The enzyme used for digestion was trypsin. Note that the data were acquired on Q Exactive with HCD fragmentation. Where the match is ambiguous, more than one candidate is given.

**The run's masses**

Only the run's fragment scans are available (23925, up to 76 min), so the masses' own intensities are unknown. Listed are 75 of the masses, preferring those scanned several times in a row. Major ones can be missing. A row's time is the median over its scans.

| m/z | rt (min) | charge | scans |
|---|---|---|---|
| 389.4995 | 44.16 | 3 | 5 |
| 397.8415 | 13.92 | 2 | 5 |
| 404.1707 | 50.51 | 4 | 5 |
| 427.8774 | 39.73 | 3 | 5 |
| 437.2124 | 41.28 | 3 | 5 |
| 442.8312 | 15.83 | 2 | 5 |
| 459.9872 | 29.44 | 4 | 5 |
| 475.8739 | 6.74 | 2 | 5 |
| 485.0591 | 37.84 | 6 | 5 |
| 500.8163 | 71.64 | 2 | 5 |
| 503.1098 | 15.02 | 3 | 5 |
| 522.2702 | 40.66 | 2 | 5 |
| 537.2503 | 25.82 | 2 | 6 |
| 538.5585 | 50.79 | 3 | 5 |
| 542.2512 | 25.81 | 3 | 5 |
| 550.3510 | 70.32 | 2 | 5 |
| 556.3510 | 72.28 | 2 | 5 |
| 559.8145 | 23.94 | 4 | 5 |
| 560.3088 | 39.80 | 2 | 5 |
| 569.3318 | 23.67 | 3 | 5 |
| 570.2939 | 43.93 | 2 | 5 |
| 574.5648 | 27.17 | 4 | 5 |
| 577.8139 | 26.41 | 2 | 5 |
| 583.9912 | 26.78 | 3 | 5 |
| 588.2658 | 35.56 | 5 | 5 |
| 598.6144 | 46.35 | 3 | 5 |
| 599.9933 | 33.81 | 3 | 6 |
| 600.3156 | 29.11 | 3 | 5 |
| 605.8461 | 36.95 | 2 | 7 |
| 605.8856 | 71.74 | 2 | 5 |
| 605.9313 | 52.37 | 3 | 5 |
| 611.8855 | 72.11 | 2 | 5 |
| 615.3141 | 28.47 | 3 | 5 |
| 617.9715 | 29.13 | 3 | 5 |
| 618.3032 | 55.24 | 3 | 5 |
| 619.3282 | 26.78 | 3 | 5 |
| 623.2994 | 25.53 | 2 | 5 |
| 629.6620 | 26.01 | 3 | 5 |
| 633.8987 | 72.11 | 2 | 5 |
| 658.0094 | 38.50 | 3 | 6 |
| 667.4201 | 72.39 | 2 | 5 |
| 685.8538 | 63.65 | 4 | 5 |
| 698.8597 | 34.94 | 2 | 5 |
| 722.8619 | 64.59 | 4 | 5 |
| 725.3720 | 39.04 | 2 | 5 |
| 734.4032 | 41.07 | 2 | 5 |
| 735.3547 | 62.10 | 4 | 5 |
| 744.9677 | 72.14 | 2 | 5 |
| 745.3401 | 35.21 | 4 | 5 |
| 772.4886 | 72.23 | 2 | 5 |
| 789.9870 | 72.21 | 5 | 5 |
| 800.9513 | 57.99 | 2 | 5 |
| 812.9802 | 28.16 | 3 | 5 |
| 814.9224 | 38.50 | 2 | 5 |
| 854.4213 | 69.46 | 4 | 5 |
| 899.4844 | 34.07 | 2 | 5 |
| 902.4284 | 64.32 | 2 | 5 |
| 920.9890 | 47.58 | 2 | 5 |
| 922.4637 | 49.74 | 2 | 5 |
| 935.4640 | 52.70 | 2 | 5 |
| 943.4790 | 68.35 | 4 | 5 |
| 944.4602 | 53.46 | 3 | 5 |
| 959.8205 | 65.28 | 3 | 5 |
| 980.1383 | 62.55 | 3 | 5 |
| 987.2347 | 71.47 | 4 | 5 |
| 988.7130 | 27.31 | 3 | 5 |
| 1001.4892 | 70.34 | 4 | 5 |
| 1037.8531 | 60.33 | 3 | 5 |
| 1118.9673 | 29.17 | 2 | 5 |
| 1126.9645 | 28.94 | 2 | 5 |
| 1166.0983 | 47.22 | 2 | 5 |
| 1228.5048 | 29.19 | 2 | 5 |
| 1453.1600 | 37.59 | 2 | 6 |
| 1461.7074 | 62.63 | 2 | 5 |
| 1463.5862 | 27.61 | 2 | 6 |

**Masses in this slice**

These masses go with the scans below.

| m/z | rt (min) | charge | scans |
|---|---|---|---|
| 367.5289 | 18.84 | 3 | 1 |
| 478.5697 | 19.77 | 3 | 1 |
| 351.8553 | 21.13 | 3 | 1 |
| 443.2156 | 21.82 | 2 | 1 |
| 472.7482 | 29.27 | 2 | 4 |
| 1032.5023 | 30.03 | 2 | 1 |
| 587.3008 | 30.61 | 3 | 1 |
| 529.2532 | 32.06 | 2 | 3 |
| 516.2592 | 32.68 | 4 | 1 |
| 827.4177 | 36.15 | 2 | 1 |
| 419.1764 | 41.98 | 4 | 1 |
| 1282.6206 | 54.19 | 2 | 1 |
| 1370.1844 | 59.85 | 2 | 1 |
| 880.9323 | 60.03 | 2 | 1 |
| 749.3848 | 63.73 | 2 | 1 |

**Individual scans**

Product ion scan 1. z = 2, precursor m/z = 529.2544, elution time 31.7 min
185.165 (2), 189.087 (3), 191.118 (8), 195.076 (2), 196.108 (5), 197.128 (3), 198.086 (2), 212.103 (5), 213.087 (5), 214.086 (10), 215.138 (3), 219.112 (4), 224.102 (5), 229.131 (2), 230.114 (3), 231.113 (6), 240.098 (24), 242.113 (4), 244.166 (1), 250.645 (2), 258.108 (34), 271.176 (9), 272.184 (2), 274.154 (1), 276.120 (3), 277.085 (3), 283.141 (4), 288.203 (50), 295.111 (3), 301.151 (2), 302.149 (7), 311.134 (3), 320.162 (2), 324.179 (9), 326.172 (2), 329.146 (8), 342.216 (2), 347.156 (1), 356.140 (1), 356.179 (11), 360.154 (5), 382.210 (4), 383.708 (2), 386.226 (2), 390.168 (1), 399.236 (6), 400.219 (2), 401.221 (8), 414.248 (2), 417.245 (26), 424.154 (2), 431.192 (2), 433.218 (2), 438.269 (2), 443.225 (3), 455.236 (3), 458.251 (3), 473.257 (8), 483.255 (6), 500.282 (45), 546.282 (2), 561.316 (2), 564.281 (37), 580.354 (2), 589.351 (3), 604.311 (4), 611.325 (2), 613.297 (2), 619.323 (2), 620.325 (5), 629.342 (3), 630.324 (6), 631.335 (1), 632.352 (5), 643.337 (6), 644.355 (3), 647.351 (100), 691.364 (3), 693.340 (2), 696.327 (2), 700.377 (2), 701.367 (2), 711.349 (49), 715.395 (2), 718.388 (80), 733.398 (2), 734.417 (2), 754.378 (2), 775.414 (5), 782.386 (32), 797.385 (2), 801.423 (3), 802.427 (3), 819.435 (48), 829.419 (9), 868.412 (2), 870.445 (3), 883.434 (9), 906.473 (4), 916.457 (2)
Peak identities: y(2) at 288.203 | y(3) at 417.245 | y(5) at 711.349 | y(5) 2+ at 356.179 | y(6) at 782.386 | y(7) at 883.434 | b(3) at 276.120 | b(4) at 347.156 | y(2)-NH3 at 271.176 | y(3)-H2O at 399.236 | y(3)-NH3 at 400.219 | y(5)-H2O at 693.340 | y(7)-H2O 2+ at 433.218 | b(3)-H2O at 258.108 | b(4)-H2O at 329.146 | internal-YME at 424.154
Assignment: SSTAYMELR
Confidence: very strong, 98%

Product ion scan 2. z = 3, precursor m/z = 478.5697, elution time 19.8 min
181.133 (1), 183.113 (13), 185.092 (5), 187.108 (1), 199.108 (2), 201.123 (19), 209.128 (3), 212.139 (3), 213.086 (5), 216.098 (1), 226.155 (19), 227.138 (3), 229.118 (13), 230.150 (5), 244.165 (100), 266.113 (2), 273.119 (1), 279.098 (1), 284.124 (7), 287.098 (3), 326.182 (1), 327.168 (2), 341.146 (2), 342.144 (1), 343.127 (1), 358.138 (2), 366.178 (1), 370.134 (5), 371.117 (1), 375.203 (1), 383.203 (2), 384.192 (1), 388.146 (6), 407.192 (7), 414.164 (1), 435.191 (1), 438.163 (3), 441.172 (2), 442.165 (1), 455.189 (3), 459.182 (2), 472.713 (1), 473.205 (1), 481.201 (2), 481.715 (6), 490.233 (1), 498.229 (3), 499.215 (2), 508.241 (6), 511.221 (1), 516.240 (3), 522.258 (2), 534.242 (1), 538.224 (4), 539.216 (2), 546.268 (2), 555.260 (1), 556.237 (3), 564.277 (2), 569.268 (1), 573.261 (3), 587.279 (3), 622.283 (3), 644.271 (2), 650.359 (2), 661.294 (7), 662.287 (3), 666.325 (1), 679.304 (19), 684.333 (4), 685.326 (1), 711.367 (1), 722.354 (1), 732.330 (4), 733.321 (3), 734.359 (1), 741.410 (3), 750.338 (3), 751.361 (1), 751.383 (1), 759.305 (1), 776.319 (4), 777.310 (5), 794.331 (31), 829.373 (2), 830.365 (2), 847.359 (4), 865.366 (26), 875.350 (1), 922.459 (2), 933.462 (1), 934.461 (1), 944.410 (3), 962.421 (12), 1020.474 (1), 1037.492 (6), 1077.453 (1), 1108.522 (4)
Peak identities: y(2) at 244.165 | y(4) at 522.258 | y(5) at 650.359 | y(8) at 922.459 | y(9) at 1037.492 | y(10) at 1108.522 | b(2) at 229.118 | y(2)-H2O at 226.155 | y(2)-NH3 at 227.138 | y(6)-NH3 at 734.359 | y(9)-NH3 at 1020.474 | a(2) at 201.123 | internal-GNT at 273.119 | internal-DPA at 284.124 | internal-S(+27.99)GN at 287.098 | internal-PAS(+27.99)G at 341.146 | internal-AS(+27.99)GN at 358.138 | internal-S(+27.99)GNT at 388.146 | internal-KYD at 407.192 | internal-PAS(+27.99)GN at 455.189 | internal-TKYD at 508.241 | internal-PAS(+27.99)GNT at 556.237
Assignment: IDPAS(+27.99)GNTKYDPK
Confidence: moderate, 70%
Close rivals: IDPASGNTK(+27.99)YDPK - very weak, 15%; IDPASGNT(+27.99)KYDPK - very weak, 5%

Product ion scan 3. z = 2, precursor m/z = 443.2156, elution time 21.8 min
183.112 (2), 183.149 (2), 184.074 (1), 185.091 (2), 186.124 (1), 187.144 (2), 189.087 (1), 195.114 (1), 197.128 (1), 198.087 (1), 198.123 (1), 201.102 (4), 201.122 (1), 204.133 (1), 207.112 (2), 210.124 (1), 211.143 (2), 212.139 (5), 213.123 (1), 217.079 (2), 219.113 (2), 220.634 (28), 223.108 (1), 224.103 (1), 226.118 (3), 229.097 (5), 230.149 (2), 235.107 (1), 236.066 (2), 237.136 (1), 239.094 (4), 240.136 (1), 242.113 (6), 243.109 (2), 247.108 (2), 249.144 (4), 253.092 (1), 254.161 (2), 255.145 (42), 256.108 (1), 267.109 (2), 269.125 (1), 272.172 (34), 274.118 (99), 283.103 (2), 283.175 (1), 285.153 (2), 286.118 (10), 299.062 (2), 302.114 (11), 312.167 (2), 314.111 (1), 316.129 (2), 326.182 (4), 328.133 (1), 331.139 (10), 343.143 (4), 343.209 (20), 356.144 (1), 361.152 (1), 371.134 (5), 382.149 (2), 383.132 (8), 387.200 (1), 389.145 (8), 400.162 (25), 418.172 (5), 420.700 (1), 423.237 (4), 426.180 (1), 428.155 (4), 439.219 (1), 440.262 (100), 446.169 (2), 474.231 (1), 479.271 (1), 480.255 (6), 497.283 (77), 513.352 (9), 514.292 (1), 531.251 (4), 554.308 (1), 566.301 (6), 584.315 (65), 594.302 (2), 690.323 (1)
Peak identities: y(2) at 272.172 | y(3) at 343.209 | y(4) at 440.262 | y(4) 2+ at 220.634 | y(5) at 497.283 | y(5) 2+ at 249.144 | y(6) at 584.315 | b(3) at 302.114 | b(4) at 389.145 | b(5) at 446.169 | y(2)-H2O at 254.161 | y(2)-NH3 at 255.145 | y(3)-NH3 at 326.182 | y(4)-NH3 at 423.237 | y(5)-NH3 at 480.255 | y(6)-H2O at 566.301 | b(4)-H2O at 371.134 | b(5)-H2O at 428.155 | a(3) at 274.118 | a(4) at 361.152 | a(5) at 418.172 | internal-FS-CO at 207.112 | internal-SGP-H2O at 224.103 | internal-GPA at 226.118 | internal-FS at 235.107 | internal-SGP at 242.113
Assignment: D(-18.01)GFSGPAPR
Confidence: strong, 85%

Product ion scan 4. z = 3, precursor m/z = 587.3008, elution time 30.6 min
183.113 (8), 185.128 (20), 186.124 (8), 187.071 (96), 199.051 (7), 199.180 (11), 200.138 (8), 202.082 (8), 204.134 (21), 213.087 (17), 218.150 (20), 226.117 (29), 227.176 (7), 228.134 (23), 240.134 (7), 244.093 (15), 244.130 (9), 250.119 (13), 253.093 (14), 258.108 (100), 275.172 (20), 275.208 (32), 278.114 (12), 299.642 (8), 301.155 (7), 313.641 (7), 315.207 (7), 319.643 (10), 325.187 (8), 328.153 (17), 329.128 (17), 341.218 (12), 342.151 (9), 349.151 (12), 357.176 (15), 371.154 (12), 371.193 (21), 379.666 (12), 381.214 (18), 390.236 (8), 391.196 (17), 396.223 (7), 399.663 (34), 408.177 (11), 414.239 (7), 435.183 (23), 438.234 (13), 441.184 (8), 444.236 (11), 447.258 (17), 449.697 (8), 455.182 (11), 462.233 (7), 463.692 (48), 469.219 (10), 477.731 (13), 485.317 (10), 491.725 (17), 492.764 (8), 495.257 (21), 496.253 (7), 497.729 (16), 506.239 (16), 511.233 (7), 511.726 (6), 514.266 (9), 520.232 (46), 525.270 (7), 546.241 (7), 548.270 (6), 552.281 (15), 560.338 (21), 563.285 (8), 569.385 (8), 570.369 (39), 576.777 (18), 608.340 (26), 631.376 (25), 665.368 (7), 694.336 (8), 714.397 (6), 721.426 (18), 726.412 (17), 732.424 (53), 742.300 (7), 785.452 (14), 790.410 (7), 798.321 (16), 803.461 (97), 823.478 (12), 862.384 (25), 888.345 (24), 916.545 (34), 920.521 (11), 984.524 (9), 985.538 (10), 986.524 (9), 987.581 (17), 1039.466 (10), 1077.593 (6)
Peak identities: y(2) at 218.150 | y(3) at 381.214 | y(4) at 495.257 | y(5) at 608.340 | y(6) at 721.426 | y(9) at 1077.593 | b(4) at 546.241 | b(5) 2+ at 342.151 | b(6) at 798.321 | b(6) 2+ at 399.663 | b(7) 2+ at 463.692 | b(8) at 1039.466 | b(8) 2+ at 520.232 | b(9) 2+ at 576.777 | y(2)-H2O at 200.138 | b(2)-NH3 at 329.128 | b(7)-NH3 2+ at 455.182 | b(8)-H2O 2+ at 511.233 | b(8)-NH3 2+ at 511.726
Assignment: C(+57.02)K(+57.02)AEHDQLLLNYAK
Confidence: weak, 60%
Close rivals: (+57.02)-C(+57.02)KAEHDQLLLNYAK - very weak, 15%

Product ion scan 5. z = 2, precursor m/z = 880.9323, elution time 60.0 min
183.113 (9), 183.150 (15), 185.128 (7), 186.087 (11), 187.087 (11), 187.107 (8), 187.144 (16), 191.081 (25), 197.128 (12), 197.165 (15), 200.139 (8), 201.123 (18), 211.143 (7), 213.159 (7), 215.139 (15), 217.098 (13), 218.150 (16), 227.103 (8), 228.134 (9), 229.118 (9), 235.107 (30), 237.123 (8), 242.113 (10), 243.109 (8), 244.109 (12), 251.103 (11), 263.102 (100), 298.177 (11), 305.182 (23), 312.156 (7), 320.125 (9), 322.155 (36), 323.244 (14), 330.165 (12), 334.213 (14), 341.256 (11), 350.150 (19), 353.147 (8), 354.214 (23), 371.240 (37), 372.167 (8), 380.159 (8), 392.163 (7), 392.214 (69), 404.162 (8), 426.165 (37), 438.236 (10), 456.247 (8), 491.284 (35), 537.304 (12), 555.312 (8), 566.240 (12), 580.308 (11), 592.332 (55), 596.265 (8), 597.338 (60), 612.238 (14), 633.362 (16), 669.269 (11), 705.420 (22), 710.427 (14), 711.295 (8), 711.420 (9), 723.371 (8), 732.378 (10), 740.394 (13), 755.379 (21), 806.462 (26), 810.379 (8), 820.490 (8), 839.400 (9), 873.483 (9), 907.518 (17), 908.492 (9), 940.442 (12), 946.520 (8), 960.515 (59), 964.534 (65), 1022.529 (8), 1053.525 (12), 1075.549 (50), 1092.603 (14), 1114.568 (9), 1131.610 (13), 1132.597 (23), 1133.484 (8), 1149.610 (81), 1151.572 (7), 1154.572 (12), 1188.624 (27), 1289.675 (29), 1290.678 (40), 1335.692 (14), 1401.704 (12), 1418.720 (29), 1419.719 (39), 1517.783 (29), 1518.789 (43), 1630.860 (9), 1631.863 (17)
Peak identities: y(2) at 218.150 | y(3) at 305.182 | y(4) at 392.214 | y(5) at 491.284 | y(6) at 592.332 | y(7) at 705.420 | y(8) at 806.462 | y(9) at 907.518 | y(10) at 964.534 | y(11) at 1092.603 | y(12) at 1149.610 | y(13) at 1335.692 | b(2) at 263.102 | b(3) at 426.165 | b(4) at 612.238 | b(5) at 669.269 | y(2)-H2O at 200.139 | y(2)-NH3 at 201.123 | y(10)-H2O at 946.520 | y(12)-H2O at 1131.610 | y(12)-NH3 at 1132.597 | a(2) at 235.107 | internal-GQG at 243.109 | internal-WGQ at 372.167
Assignment: FDYWGQGTTLTVSSAK
Confidence: weak, 50%
Close rivals: FDYWGQGTTITVSSAK - weak, 50%

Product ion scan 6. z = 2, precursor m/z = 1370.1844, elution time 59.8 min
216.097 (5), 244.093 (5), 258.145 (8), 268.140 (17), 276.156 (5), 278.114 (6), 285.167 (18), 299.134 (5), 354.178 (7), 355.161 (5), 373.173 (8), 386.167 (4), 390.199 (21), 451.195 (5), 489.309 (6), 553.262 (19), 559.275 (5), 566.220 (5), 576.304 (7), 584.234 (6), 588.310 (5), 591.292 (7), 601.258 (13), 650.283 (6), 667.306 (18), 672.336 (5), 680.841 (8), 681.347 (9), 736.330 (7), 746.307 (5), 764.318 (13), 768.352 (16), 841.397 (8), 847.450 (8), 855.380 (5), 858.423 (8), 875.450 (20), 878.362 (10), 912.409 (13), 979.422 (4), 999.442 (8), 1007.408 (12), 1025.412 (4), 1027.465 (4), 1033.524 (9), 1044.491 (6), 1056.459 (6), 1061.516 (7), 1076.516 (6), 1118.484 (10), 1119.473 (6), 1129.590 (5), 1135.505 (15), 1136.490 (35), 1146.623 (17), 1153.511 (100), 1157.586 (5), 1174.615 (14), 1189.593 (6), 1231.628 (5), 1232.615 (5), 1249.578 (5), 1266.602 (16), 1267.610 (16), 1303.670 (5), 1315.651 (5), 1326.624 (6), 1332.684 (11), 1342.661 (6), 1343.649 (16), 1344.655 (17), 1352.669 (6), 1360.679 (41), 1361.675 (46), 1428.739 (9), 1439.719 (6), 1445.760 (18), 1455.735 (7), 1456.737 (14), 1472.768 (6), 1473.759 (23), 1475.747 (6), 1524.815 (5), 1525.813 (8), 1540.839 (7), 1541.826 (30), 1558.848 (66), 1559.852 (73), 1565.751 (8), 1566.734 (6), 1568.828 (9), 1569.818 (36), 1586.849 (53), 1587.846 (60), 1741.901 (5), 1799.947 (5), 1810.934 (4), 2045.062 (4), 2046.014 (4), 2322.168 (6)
Peak identities: y(2) at 276.156 | y(3) at 390.199 | y(4) at 553.262 | y(5) at 667.306 | y(6) at 768.352 | y(7) at 855.380 | y(8) at 912.409 | y(9) at 999.442 | y(10) at 1056.459 | y(11) at 1153.511 | y(12) at 1266.602 | y(15) at 1565.751 | b(2) at 285.167 | b(5) at 576.304 | b(8) at 875.450 | b(9) at 1061.516 | b(10) at 1174.615 | b(11) at 1231.628 | b(12) at 1360.679 | b(12) 2+ at 680.841 | b(13) at 1473.759 | b(14) at 1586.849 | b(23) 2+ at 1232.615 | y(2)-H2O at 258.145 | y(3)-NH3 at 373.173 | y(5)-NH3 at 650.283 | y(11)-H2O at 1135.505 | y(11)-NH3 at 1136.490 | y(12)-NH3 at 1249.578 | y(13)-H2O 2+ at 681.347 | b(2)-NH3 at 268.140 | b(5)-NH3 at 559.275 | b(8)-NH3 at 858.423 | b(9)-NH3 at 1044.491 | b(10)-NH3 at 1157.586 | b(12)-H2O at 1342.661 | b(12)-NH3 at 1343.649 | b(12)-NH3 2+ at 672.336 | b(13)-H2O at 1455.735 | b(13)-NH3 at 1456.737 | b(14)-H2O at 1568.828 | b(14)-NH3 at 1569.818 | b(17)-NH3 at 1810.934 | a(8) at 847.450 | a(10) at 1146.623 | a(12) at 1332.684 | a(13) at 1445.760 | a(14) at 1558.848 | parent-NH3 2+ at 1361.675 | internal-TN at 216.097 | internal-NE at 244.093 | internal-NY at 278.114 | internal-PGSG at 299.134 | internal-PGSGS at 386.167 | internal-PGHGLE at 591.292 | y(12) M+1 at 1267.610 | b(12)-NH3 M+1 at 1344.655 | a(14) M+1 at 1559.852 | b(14) M+1 at 1587.846
Assignment: QRPGHGLEWIGEILPGSGSTNYNEK
Confidence: very strong, 99%

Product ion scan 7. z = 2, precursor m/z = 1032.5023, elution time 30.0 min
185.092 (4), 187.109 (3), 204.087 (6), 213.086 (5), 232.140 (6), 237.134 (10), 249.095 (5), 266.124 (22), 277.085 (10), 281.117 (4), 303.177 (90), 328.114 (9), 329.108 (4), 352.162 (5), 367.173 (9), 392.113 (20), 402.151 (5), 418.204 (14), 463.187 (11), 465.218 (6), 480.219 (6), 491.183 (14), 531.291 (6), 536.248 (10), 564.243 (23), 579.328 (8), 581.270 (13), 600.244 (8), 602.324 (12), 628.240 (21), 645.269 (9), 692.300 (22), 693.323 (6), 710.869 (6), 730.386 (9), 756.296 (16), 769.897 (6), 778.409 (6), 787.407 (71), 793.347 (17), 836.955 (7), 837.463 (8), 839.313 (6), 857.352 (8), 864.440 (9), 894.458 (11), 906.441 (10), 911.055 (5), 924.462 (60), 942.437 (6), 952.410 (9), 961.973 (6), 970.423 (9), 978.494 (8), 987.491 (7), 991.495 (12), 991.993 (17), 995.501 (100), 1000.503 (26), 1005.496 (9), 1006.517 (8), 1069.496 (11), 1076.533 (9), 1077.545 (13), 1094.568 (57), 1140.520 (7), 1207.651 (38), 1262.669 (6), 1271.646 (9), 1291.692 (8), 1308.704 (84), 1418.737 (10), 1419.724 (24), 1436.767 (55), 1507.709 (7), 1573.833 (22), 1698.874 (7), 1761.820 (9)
Peak identities: y(2) at 232.140 | y(3) at 303.177 | y(4) at 418.204 | y(5) at 531.291 | y(6) at 602.324 | y(7) at 730.386 | y(8) at 787.407 | y(9) at 924.462 | y(10) at 995.501 | y(11) at 1094.568 | y(12) at 1207.651 | y(13) at 1308.704 | y(14) at 1436.767 | y(15) at 1573.833 | y(16) 2+ at 836.955 | y(17) 2+ at 894.458 | b(2) at 277.085 | b(3) at 392.113 | b(4) at 491.183 | b(5) at 628.240 | b(6) at 756.296 | b(7) at 857.352 | b(8) at 970.423 | b(9) at 1069.496 | b(10) at 1140.520 | b(16) at 1761.820 | y(9)-H2O at 906.441 | y(11)-NH3 at 1077.545 | y(13)-NH3 at 1291.692 | y(14)-H2O at 1418.737 | y(14)-NH3 at 1419.724 | y(15)-H2O 2+ at 778.409 | b(2)-CH4SO at 213.086 | b(3)-CH4SO at 328.114 | b(5)-CH4SO at 564.243 | b(6)-CH4SO at 692.300 | b(7)-CH4SO at 793.347 | b(8)-H2O at 952.410 | b(9)-CH4SO at 1005.496 | b(10)-CH4SO at 1076.533 | a(2) at 249.095 | a(4) at 463.187 | a(5) at 600.244 | a(8) at 942.437 | parent-CH4SO 2+ at 1000.503 | internal-VH at 237.134 | internal-HQ at 266.124 | internal-DVH at 352.162 | internal-HQT at 367.173 | internal-DVHQ at 480.219 | y(16) 2+ M+1 at 837.463
Assignment: M(+15.99)EDVHQTLVAHGQALDAGR
Confidence: very strong, 99%

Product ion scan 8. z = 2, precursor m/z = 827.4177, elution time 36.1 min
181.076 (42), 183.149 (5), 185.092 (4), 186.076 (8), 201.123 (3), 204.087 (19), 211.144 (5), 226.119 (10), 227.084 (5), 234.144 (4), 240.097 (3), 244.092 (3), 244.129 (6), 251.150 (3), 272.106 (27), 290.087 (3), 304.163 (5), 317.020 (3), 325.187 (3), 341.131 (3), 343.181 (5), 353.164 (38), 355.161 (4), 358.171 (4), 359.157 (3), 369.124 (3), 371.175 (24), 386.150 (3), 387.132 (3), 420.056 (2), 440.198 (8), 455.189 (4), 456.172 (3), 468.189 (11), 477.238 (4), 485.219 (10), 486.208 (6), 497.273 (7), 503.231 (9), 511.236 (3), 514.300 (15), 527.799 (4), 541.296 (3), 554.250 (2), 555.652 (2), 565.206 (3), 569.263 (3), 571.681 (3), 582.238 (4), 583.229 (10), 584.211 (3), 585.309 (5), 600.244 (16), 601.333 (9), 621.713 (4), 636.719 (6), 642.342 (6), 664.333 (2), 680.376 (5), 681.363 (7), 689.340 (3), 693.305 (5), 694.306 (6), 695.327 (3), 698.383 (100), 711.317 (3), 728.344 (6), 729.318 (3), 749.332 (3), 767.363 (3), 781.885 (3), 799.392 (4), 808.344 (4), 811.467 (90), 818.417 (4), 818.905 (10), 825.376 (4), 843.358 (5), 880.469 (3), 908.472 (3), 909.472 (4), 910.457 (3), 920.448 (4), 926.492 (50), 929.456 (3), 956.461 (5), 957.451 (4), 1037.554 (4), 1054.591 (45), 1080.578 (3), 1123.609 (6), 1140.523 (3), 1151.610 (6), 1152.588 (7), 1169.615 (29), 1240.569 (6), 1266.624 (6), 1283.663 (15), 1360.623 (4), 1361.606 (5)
Peak identities: none
Assignment: unassigned

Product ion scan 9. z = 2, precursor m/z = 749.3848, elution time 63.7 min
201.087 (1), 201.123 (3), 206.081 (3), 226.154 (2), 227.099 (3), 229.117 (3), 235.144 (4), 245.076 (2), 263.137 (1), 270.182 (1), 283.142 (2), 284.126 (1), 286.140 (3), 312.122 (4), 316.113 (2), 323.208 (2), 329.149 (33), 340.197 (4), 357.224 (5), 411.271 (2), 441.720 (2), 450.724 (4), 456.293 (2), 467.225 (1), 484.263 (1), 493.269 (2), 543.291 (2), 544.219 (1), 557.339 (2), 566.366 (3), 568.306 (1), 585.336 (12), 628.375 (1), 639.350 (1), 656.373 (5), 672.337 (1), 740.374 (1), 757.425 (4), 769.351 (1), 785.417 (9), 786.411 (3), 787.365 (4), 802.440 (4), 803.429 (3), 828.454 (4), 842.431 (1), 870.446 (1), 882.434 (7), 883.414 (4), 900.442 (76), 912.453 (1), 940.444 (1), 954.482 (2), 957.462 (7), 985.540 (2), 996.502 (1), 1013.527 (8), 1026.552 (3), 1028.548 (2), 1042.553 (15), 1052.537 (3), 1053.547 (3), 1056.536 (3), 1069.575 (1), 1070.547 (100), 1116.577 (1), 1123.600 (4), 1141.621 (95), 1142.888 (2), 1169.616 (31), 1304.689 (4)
Peak identities: y(2) at 329.149 | b(2) at 201.123 | b(3) at 357.224 | b(4) at 456.293 | b(5) at 585.336 | b(6) at 656.373 | b(7) at 785.417 | b(8) at 900.442 | b(8) 2+ at 450.724 | b(9) at 1013.527 | b(10) at 1070.547 | b(11) at 1169.616 | y(4)-H2O at 467.225 | b(3)-NH3 at 340.197 | b(5)-NH3 at 568.306 | b(6)-NH3 at 639.350 | b(8)-H2O at 882.434 | b(8)-NH3 at 883.414 | b(8)-H2O 2+ at 441.720 | b(9)-NH3 at 996.502 | b(10)-H2O at 1052.537 | a(5) at 557.339 | a(6) at 628.375 | a(7) at 757.425 | a(10) at 1042.553 | a(11) at 1141.621 | parent-H2O 2+ at 740.374 | internal-EA at 201.087 | internal-VE at 229.117 | internal-VY-CO at 235.144 | internal-ED at 245.076 | internal-VY at 263.137 | internal-LGV at 270.182 | internal-DLG at 286.140 | internal-AED at 316.113 | b(10)-H2O M+1 at 1053.547
Assignment: ISRVEAEDLGVYF
Confidence: very strong, 99%

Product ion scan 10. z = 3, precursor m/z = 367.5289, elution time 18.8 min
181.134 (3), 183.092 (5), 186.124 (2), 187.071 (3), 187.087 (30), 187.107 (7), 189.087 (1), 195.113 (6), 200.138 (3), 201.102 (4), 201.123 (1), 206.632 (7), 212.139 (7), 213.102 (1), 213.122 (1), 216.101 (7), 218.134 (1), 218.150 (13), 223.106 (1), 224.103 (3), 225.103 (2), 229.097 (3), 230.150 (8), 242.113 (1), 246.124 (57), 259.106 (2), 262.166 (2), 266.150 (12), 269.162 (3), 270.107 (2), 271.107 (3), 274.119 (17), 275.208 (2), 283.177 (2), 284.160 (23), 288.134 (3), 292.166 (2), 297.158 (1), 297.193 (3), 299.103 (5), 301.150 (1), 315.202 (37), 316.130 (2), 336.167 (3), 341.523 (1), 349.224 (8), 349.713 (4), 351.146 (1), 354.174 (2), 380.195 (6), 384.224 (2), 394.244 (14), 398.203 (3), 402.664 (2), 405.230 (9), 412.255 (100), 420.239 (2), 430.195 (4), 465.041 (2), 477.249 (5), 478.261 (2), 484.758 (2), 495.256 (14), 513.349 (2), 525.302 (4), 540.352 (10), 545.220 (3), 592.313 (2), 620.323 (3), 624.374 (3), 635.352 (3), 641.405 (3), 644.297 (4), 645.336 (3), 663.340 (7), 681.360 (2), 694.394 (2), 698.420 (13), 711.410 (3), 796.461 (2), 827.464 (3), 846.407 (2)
Peak identities: y(2) at 218.150 | y(3) at 315.202 | y(4) at 412.255 | y(4) 2+ at 206.632 | y(5) at 540.352 | y(6) at 641.405 | y(7) at 698.420 | y(7) 2+ at 349.713 | y(8) at 827.464 | b(2) at 274.119 | y(2)-H2O at 200.138 | y(2)-NH3 at 201.123 | y(3)-H2O at 297.193 | y(4)-H2O at 394.244 | y(5)-NH3 2+ at 262.166 | y(6)-NH3 at 624.374 | y(8)-H2O 2+ at 405.230 | a(2) at 246.124 | internal-EG at 187.071 | internal-PP at 195.113 | internal-TK-H2O at 212.139 | internal-TK at 230.150 | internal-PPA at 266.150 | internal-WE-CO at 288.134 | internal-WE at 316.130 | internal-GTKP at 384.224
Assignment: SWEGTKPPAK
Confidence: very strong, 99%

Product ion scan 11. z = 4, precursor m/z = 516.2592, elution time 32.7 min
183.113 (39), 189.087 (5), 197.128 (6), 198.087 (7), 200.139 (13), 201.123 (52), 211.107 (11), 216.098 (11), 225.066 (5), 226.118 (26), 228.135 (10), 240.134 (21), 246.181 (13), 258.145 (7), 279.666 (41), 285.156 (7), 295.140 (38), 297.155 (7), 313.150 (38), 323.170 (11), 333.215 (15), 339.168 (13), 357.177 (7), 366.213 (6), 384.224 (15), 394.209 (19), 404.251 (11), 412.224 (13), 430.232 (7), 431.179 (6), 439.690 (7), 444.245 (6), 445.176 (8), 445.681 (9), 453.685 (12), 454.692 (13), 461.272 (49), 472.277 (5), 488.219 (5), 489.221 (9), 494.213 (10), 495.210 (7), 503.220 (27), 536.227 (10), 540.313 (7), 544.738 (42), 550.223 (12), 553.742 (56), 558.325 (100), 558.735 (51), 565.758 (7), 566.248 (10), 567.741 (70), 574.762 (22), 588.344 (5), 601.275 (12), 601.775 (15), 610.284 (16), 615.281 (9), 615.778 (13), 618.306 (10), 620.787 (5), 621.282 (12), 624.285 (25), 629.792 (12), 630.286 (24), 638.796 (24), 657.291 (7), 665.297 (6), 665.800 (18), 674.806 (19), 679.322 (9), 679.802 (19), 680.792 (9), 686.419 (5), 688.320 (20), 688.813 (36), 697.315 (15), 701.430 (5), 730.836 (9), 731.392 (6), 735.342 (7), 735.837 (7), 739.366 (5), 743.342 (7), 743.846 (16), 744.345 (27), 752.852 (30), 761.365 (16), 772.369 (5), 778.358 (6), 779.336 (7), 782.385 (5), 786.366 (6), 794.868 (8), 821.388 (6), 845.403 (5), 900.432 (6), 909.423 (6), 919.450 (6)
Peak identities: y(2) at 246.181 | y(3) at 333.215 | y(4) at 404.251 | y(5) at 461.272 | y(6) at 558.325 | y(6) 2+ at 279.666 | y(7) at 686.419 | b(13) 2+ at 752.852 | y(5)-NH3 at 444.245 | y(6)-H2O at 540.313 | b(13)-H2O 2+ at 743.846 | b(13)-NH3 2+ at 744.345 | internal-GAS-H2O at 198.087 | internal-GAS at 216.098 | internal-PGA at 226.118 | internal-ASV-H2O at 240.134 | internal-ASV at 258.145 | internal-PGAS at 313.150
Assignment: EVQLQQSGPELEKPGASVK with a calcium ion in place of two protons (+37.947 Da); the site is not settled
Confidence: weak, 40%

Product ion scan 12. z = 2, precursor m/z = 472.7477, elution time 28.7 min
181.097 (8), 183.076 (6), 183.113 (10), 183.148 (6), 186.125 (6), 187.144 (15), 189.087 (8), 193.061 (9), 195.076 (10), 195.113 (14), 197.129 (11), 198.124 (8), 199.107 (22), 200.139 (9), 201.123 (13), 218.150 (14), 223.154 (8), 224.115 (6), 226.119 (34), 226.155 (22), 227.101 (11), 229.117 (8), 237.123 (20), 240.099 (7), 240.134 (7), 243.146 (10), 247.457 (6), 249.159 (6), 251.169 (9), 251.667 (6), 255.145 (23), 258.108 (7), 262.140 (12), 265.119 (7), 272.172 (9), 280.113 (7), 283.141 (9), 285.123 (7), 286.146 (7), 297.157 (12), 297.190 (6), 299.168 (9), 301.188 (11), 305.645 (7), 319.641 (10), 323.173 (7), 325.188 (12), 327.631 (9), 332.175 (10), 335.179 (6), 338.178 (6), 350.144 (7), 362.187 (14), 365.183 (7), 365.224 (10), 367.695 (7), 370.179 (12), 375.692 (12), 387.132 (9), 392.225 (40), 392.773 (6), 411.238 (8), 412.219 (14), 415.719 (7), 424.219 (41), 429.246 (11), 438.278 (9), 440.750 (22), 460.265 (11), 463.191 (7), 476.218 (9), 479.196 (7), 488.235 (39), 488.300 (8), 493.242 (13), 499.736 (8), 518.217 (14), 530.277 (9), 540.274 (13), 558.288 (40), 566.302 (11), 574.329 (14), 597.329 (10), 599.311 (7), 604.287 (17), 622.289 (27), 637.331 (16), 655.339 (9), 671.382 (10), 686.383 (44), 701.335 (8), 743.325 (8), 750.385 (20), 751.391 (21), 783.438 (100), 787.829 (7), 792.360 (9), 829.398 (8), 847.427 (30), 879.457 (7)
Peak identities: y(2) at 218.150 | y(3) at 365.183 | y(4) at 493.242 | y(5) at 622.289 | y(6) at 750.385 | y(6) 2+ at 375.692 | y(7) at 847.427 | y(7) 2+ at 424.219 | b(2) at 195.113 | y(2)-H2O at 200.139 | y(2)-NH3 at 201.123 | y(3)-CH4SO at 301.188 | y(4)-CH4SO at 429.246 | y(4)-NH3 at 476.218 | y(5)-CH4SO at 558.288 | y(6)-CH4SO at 686.383 | y(7)-CH4SO at 783.438
Assignment: PPKEQM(+15.99)AK
Confidence: very strong, 99%

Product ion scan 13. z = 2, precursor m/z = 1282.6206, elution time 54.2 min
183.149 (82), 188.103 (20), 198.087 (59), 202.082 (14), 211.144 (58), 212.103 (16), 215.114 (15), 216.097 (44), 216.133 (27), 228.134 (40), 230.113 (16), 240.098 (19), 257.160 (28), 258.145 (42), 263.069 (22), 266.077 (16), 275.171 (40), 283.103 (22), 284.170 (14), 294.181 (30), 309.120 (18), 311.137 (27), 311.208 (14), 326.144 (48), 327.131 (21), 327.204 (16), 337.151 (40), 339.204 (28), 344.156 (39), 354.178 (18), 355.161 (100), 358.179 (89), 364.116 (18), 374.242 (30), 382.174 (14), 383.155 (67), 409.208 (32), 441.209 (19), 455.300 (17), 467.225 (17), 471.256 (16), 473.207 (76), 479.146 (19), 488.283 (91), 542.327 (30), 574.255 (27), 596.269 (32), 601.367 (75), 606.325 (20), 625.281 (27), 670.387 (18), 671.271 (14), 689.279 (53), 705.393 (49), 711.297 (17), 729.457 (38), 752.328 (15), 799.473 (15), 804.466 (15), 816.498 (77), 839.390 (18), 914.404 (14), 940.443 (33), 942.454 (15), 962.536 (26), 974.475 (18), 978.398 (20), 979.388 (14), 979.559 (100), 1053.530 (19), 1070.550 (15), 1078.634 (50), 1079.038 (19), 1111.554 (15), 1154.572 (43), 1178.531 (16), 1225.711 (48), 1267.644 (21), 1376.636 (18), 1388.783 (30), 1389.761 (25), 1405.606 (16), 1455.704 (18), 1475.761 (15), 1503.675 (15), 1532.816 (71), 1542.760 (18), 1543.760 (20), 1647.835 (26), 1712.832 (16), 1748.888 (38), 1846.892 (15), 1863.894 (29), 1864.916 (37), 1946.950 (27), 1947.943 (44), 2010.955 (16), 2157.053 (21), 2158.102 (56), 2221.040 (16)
Peak identities: y(2) at 275.171 | y(3) at 374.242 | y(4) at 488.283 | y(5) at 601.367 | y(6) at 729.457 | y(7) at 816.498 | y(8) at 979.559 | y(9) at 1078.634 | y(10) at 1225.711 | y(11) at 1388.783 | y(13) at 1532.816 | y(14) at 1647.835 | y(15) at 1748.888 | y(16) at 1863.894 | y(17) at 2010.955 | b(2) at 216.097 | b(3) at 344.156 | b(4) at 441.209 | y(2)-H2O at 257.160 | y(2)-NH3 at 258.145 | y(4)-NH3 at 471.256 | y(7)-NH3 at 799.473 | y(8)-NH3 at 962.536 | y(16)-NH3 at 1846.892 | y(17)-CH4SO at 1946.950 | y(18)-H2O 2+ at 1053.530 | b(2)-H2O at 198.087 | b(3)-H2O at 326.144 | b(3)-NH3 at 327.131 | a(2) at 188.103 | internal-LNV at 327.204 | internal-QPI at 339.204 | internal-PIM(+15.99) at 358.179 | internal-M(+15.99)DT at 364.116 | internal-KLNV at 455.300 | internal-PIM(+15.99)D at 473.207 | internal-M(+15.99)DTD at 479.146 | internal-PIM(+15.99)DT at 574.255 | internal-PIM(+15.99)DTD at 689.279 | y(17)-CH4SO M+1 at 1947.943
Assignment: NTQPIM(+15.99)DTDGSYFVYSKLNVQK
Confidence: very strong, 99%

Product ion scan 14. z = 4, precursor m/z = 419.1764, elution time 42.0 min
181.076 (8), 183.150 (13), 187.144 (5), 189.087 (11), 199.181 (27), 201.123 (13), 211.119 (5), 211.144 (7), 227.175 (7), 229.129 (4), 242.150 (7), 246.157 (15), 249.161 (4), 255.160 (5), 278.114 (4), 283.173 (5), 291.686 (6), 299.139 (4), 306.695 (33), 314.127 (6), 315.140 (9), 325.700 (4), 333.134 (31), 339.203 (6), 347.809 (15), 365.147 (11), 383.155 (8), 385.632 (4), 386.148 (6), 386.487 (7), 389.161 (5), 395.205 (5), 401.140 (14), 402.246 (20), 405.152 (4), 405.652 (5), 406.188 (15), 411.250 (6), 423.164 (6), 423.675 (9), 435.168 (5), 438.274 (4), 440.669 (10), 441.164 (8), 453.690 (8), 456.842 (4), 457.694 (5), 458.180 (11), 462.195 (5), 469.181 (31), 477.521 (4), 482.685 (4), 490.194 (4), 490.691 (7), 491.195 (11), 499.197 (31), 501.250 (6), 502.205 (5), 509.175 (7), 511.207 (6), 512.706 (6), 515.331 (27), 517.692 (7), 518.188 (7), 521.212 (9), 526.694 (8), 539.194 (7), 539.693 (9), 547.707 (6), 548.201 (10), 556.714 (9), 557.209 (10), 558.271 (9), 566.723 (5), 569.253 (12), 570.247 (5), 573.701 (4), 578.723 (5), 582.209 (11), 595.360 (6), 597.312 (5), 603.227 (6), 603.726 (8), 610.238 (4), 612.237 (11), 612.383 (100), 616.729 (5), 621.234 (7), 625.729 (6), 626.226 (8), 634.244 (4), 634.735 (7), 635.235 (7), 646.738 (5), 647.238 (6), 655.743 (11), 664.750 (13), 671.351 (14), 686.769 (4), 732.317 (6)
Peak identities: none
Assignment: unknown

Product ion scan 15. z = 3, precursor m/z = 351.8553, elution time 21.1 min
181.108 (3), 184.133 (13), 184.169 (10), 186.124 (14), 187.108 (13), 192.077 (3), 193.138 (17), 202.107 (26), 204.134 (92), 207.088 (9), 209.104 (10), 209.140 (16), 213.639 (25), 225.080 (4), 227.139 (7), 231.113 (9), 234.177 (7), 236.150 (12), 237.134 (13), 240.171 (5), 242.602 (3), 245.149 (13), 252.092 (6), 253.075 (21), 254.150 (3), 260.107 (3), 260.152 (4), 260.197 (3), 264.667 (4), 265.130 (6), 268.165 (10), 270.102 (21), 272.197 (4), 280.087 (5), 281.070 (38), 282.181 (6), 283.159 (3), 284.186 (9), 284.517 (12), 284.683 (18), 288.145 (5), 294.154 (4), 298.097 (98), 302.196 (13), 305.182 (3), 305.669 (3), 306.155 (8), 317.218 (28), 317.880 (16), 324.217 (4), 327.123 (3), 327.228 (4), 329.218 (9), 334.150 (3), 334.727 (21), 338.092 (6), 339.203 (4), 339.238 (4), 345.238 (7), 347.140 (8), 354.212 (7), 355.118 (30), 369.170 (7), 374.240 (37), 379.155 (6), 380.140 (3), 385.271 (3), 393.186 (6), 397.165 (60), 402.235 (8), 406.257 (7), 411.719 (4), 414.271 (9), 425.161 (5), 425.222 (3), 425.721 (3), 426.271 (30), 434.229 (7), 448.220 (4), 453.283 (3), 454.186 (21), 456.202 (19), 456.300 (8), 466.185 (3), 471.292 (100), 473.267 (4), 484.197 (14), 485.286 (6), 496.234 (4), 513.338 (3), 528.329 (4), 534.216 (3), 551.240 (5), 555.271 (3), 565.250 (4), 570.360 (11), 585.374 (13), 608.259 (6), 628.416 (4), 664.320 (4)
Peak identities: none
Assignment: unidentified

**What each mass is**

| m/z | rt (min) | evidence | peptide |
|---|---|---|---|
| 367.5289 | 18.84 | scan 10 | SWEGTKPPAK |
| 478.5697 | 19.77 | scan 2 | IDPAS(+27.99)GNTKYDPK (site uncertain) |
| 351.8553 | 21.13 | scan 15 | not assigned |
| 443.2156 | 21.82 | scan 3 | D(-18.01)GFSGPAPR |
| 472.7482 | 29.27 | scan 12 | PPKEQM(+15.99)AK |
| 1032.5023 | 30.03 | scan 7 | M(+15.99)EDVHQTLVAHGQALDAGR |
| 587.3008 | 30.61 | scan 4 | C(+57.02)K(+57.02)AEHDQLLLNYAK (uncertain) |
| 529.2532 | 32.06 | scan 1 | SSTAYMELR |
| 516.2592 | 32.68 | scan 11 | EVQLQQSGPELEKPGASVK + a calcium ion in place of two protons (+37.947 Da) (site open) (only a guess) |
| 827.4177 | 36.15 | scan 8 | not assigned |
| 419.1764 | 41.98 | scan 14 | not assigned |
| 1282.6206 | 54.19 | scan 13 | NTQPIM(+15.99)DTDGSYFVYSKLNVQK |
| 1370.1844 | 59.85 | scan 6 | QRPGHGLEWIGEILPGSGSTNYNEK |
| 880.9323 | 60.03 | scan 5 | FDYWGQGTTLTVSSAK (I or L uncertain) |
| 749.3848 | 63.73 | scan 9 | ISRVEAEDLGVYF |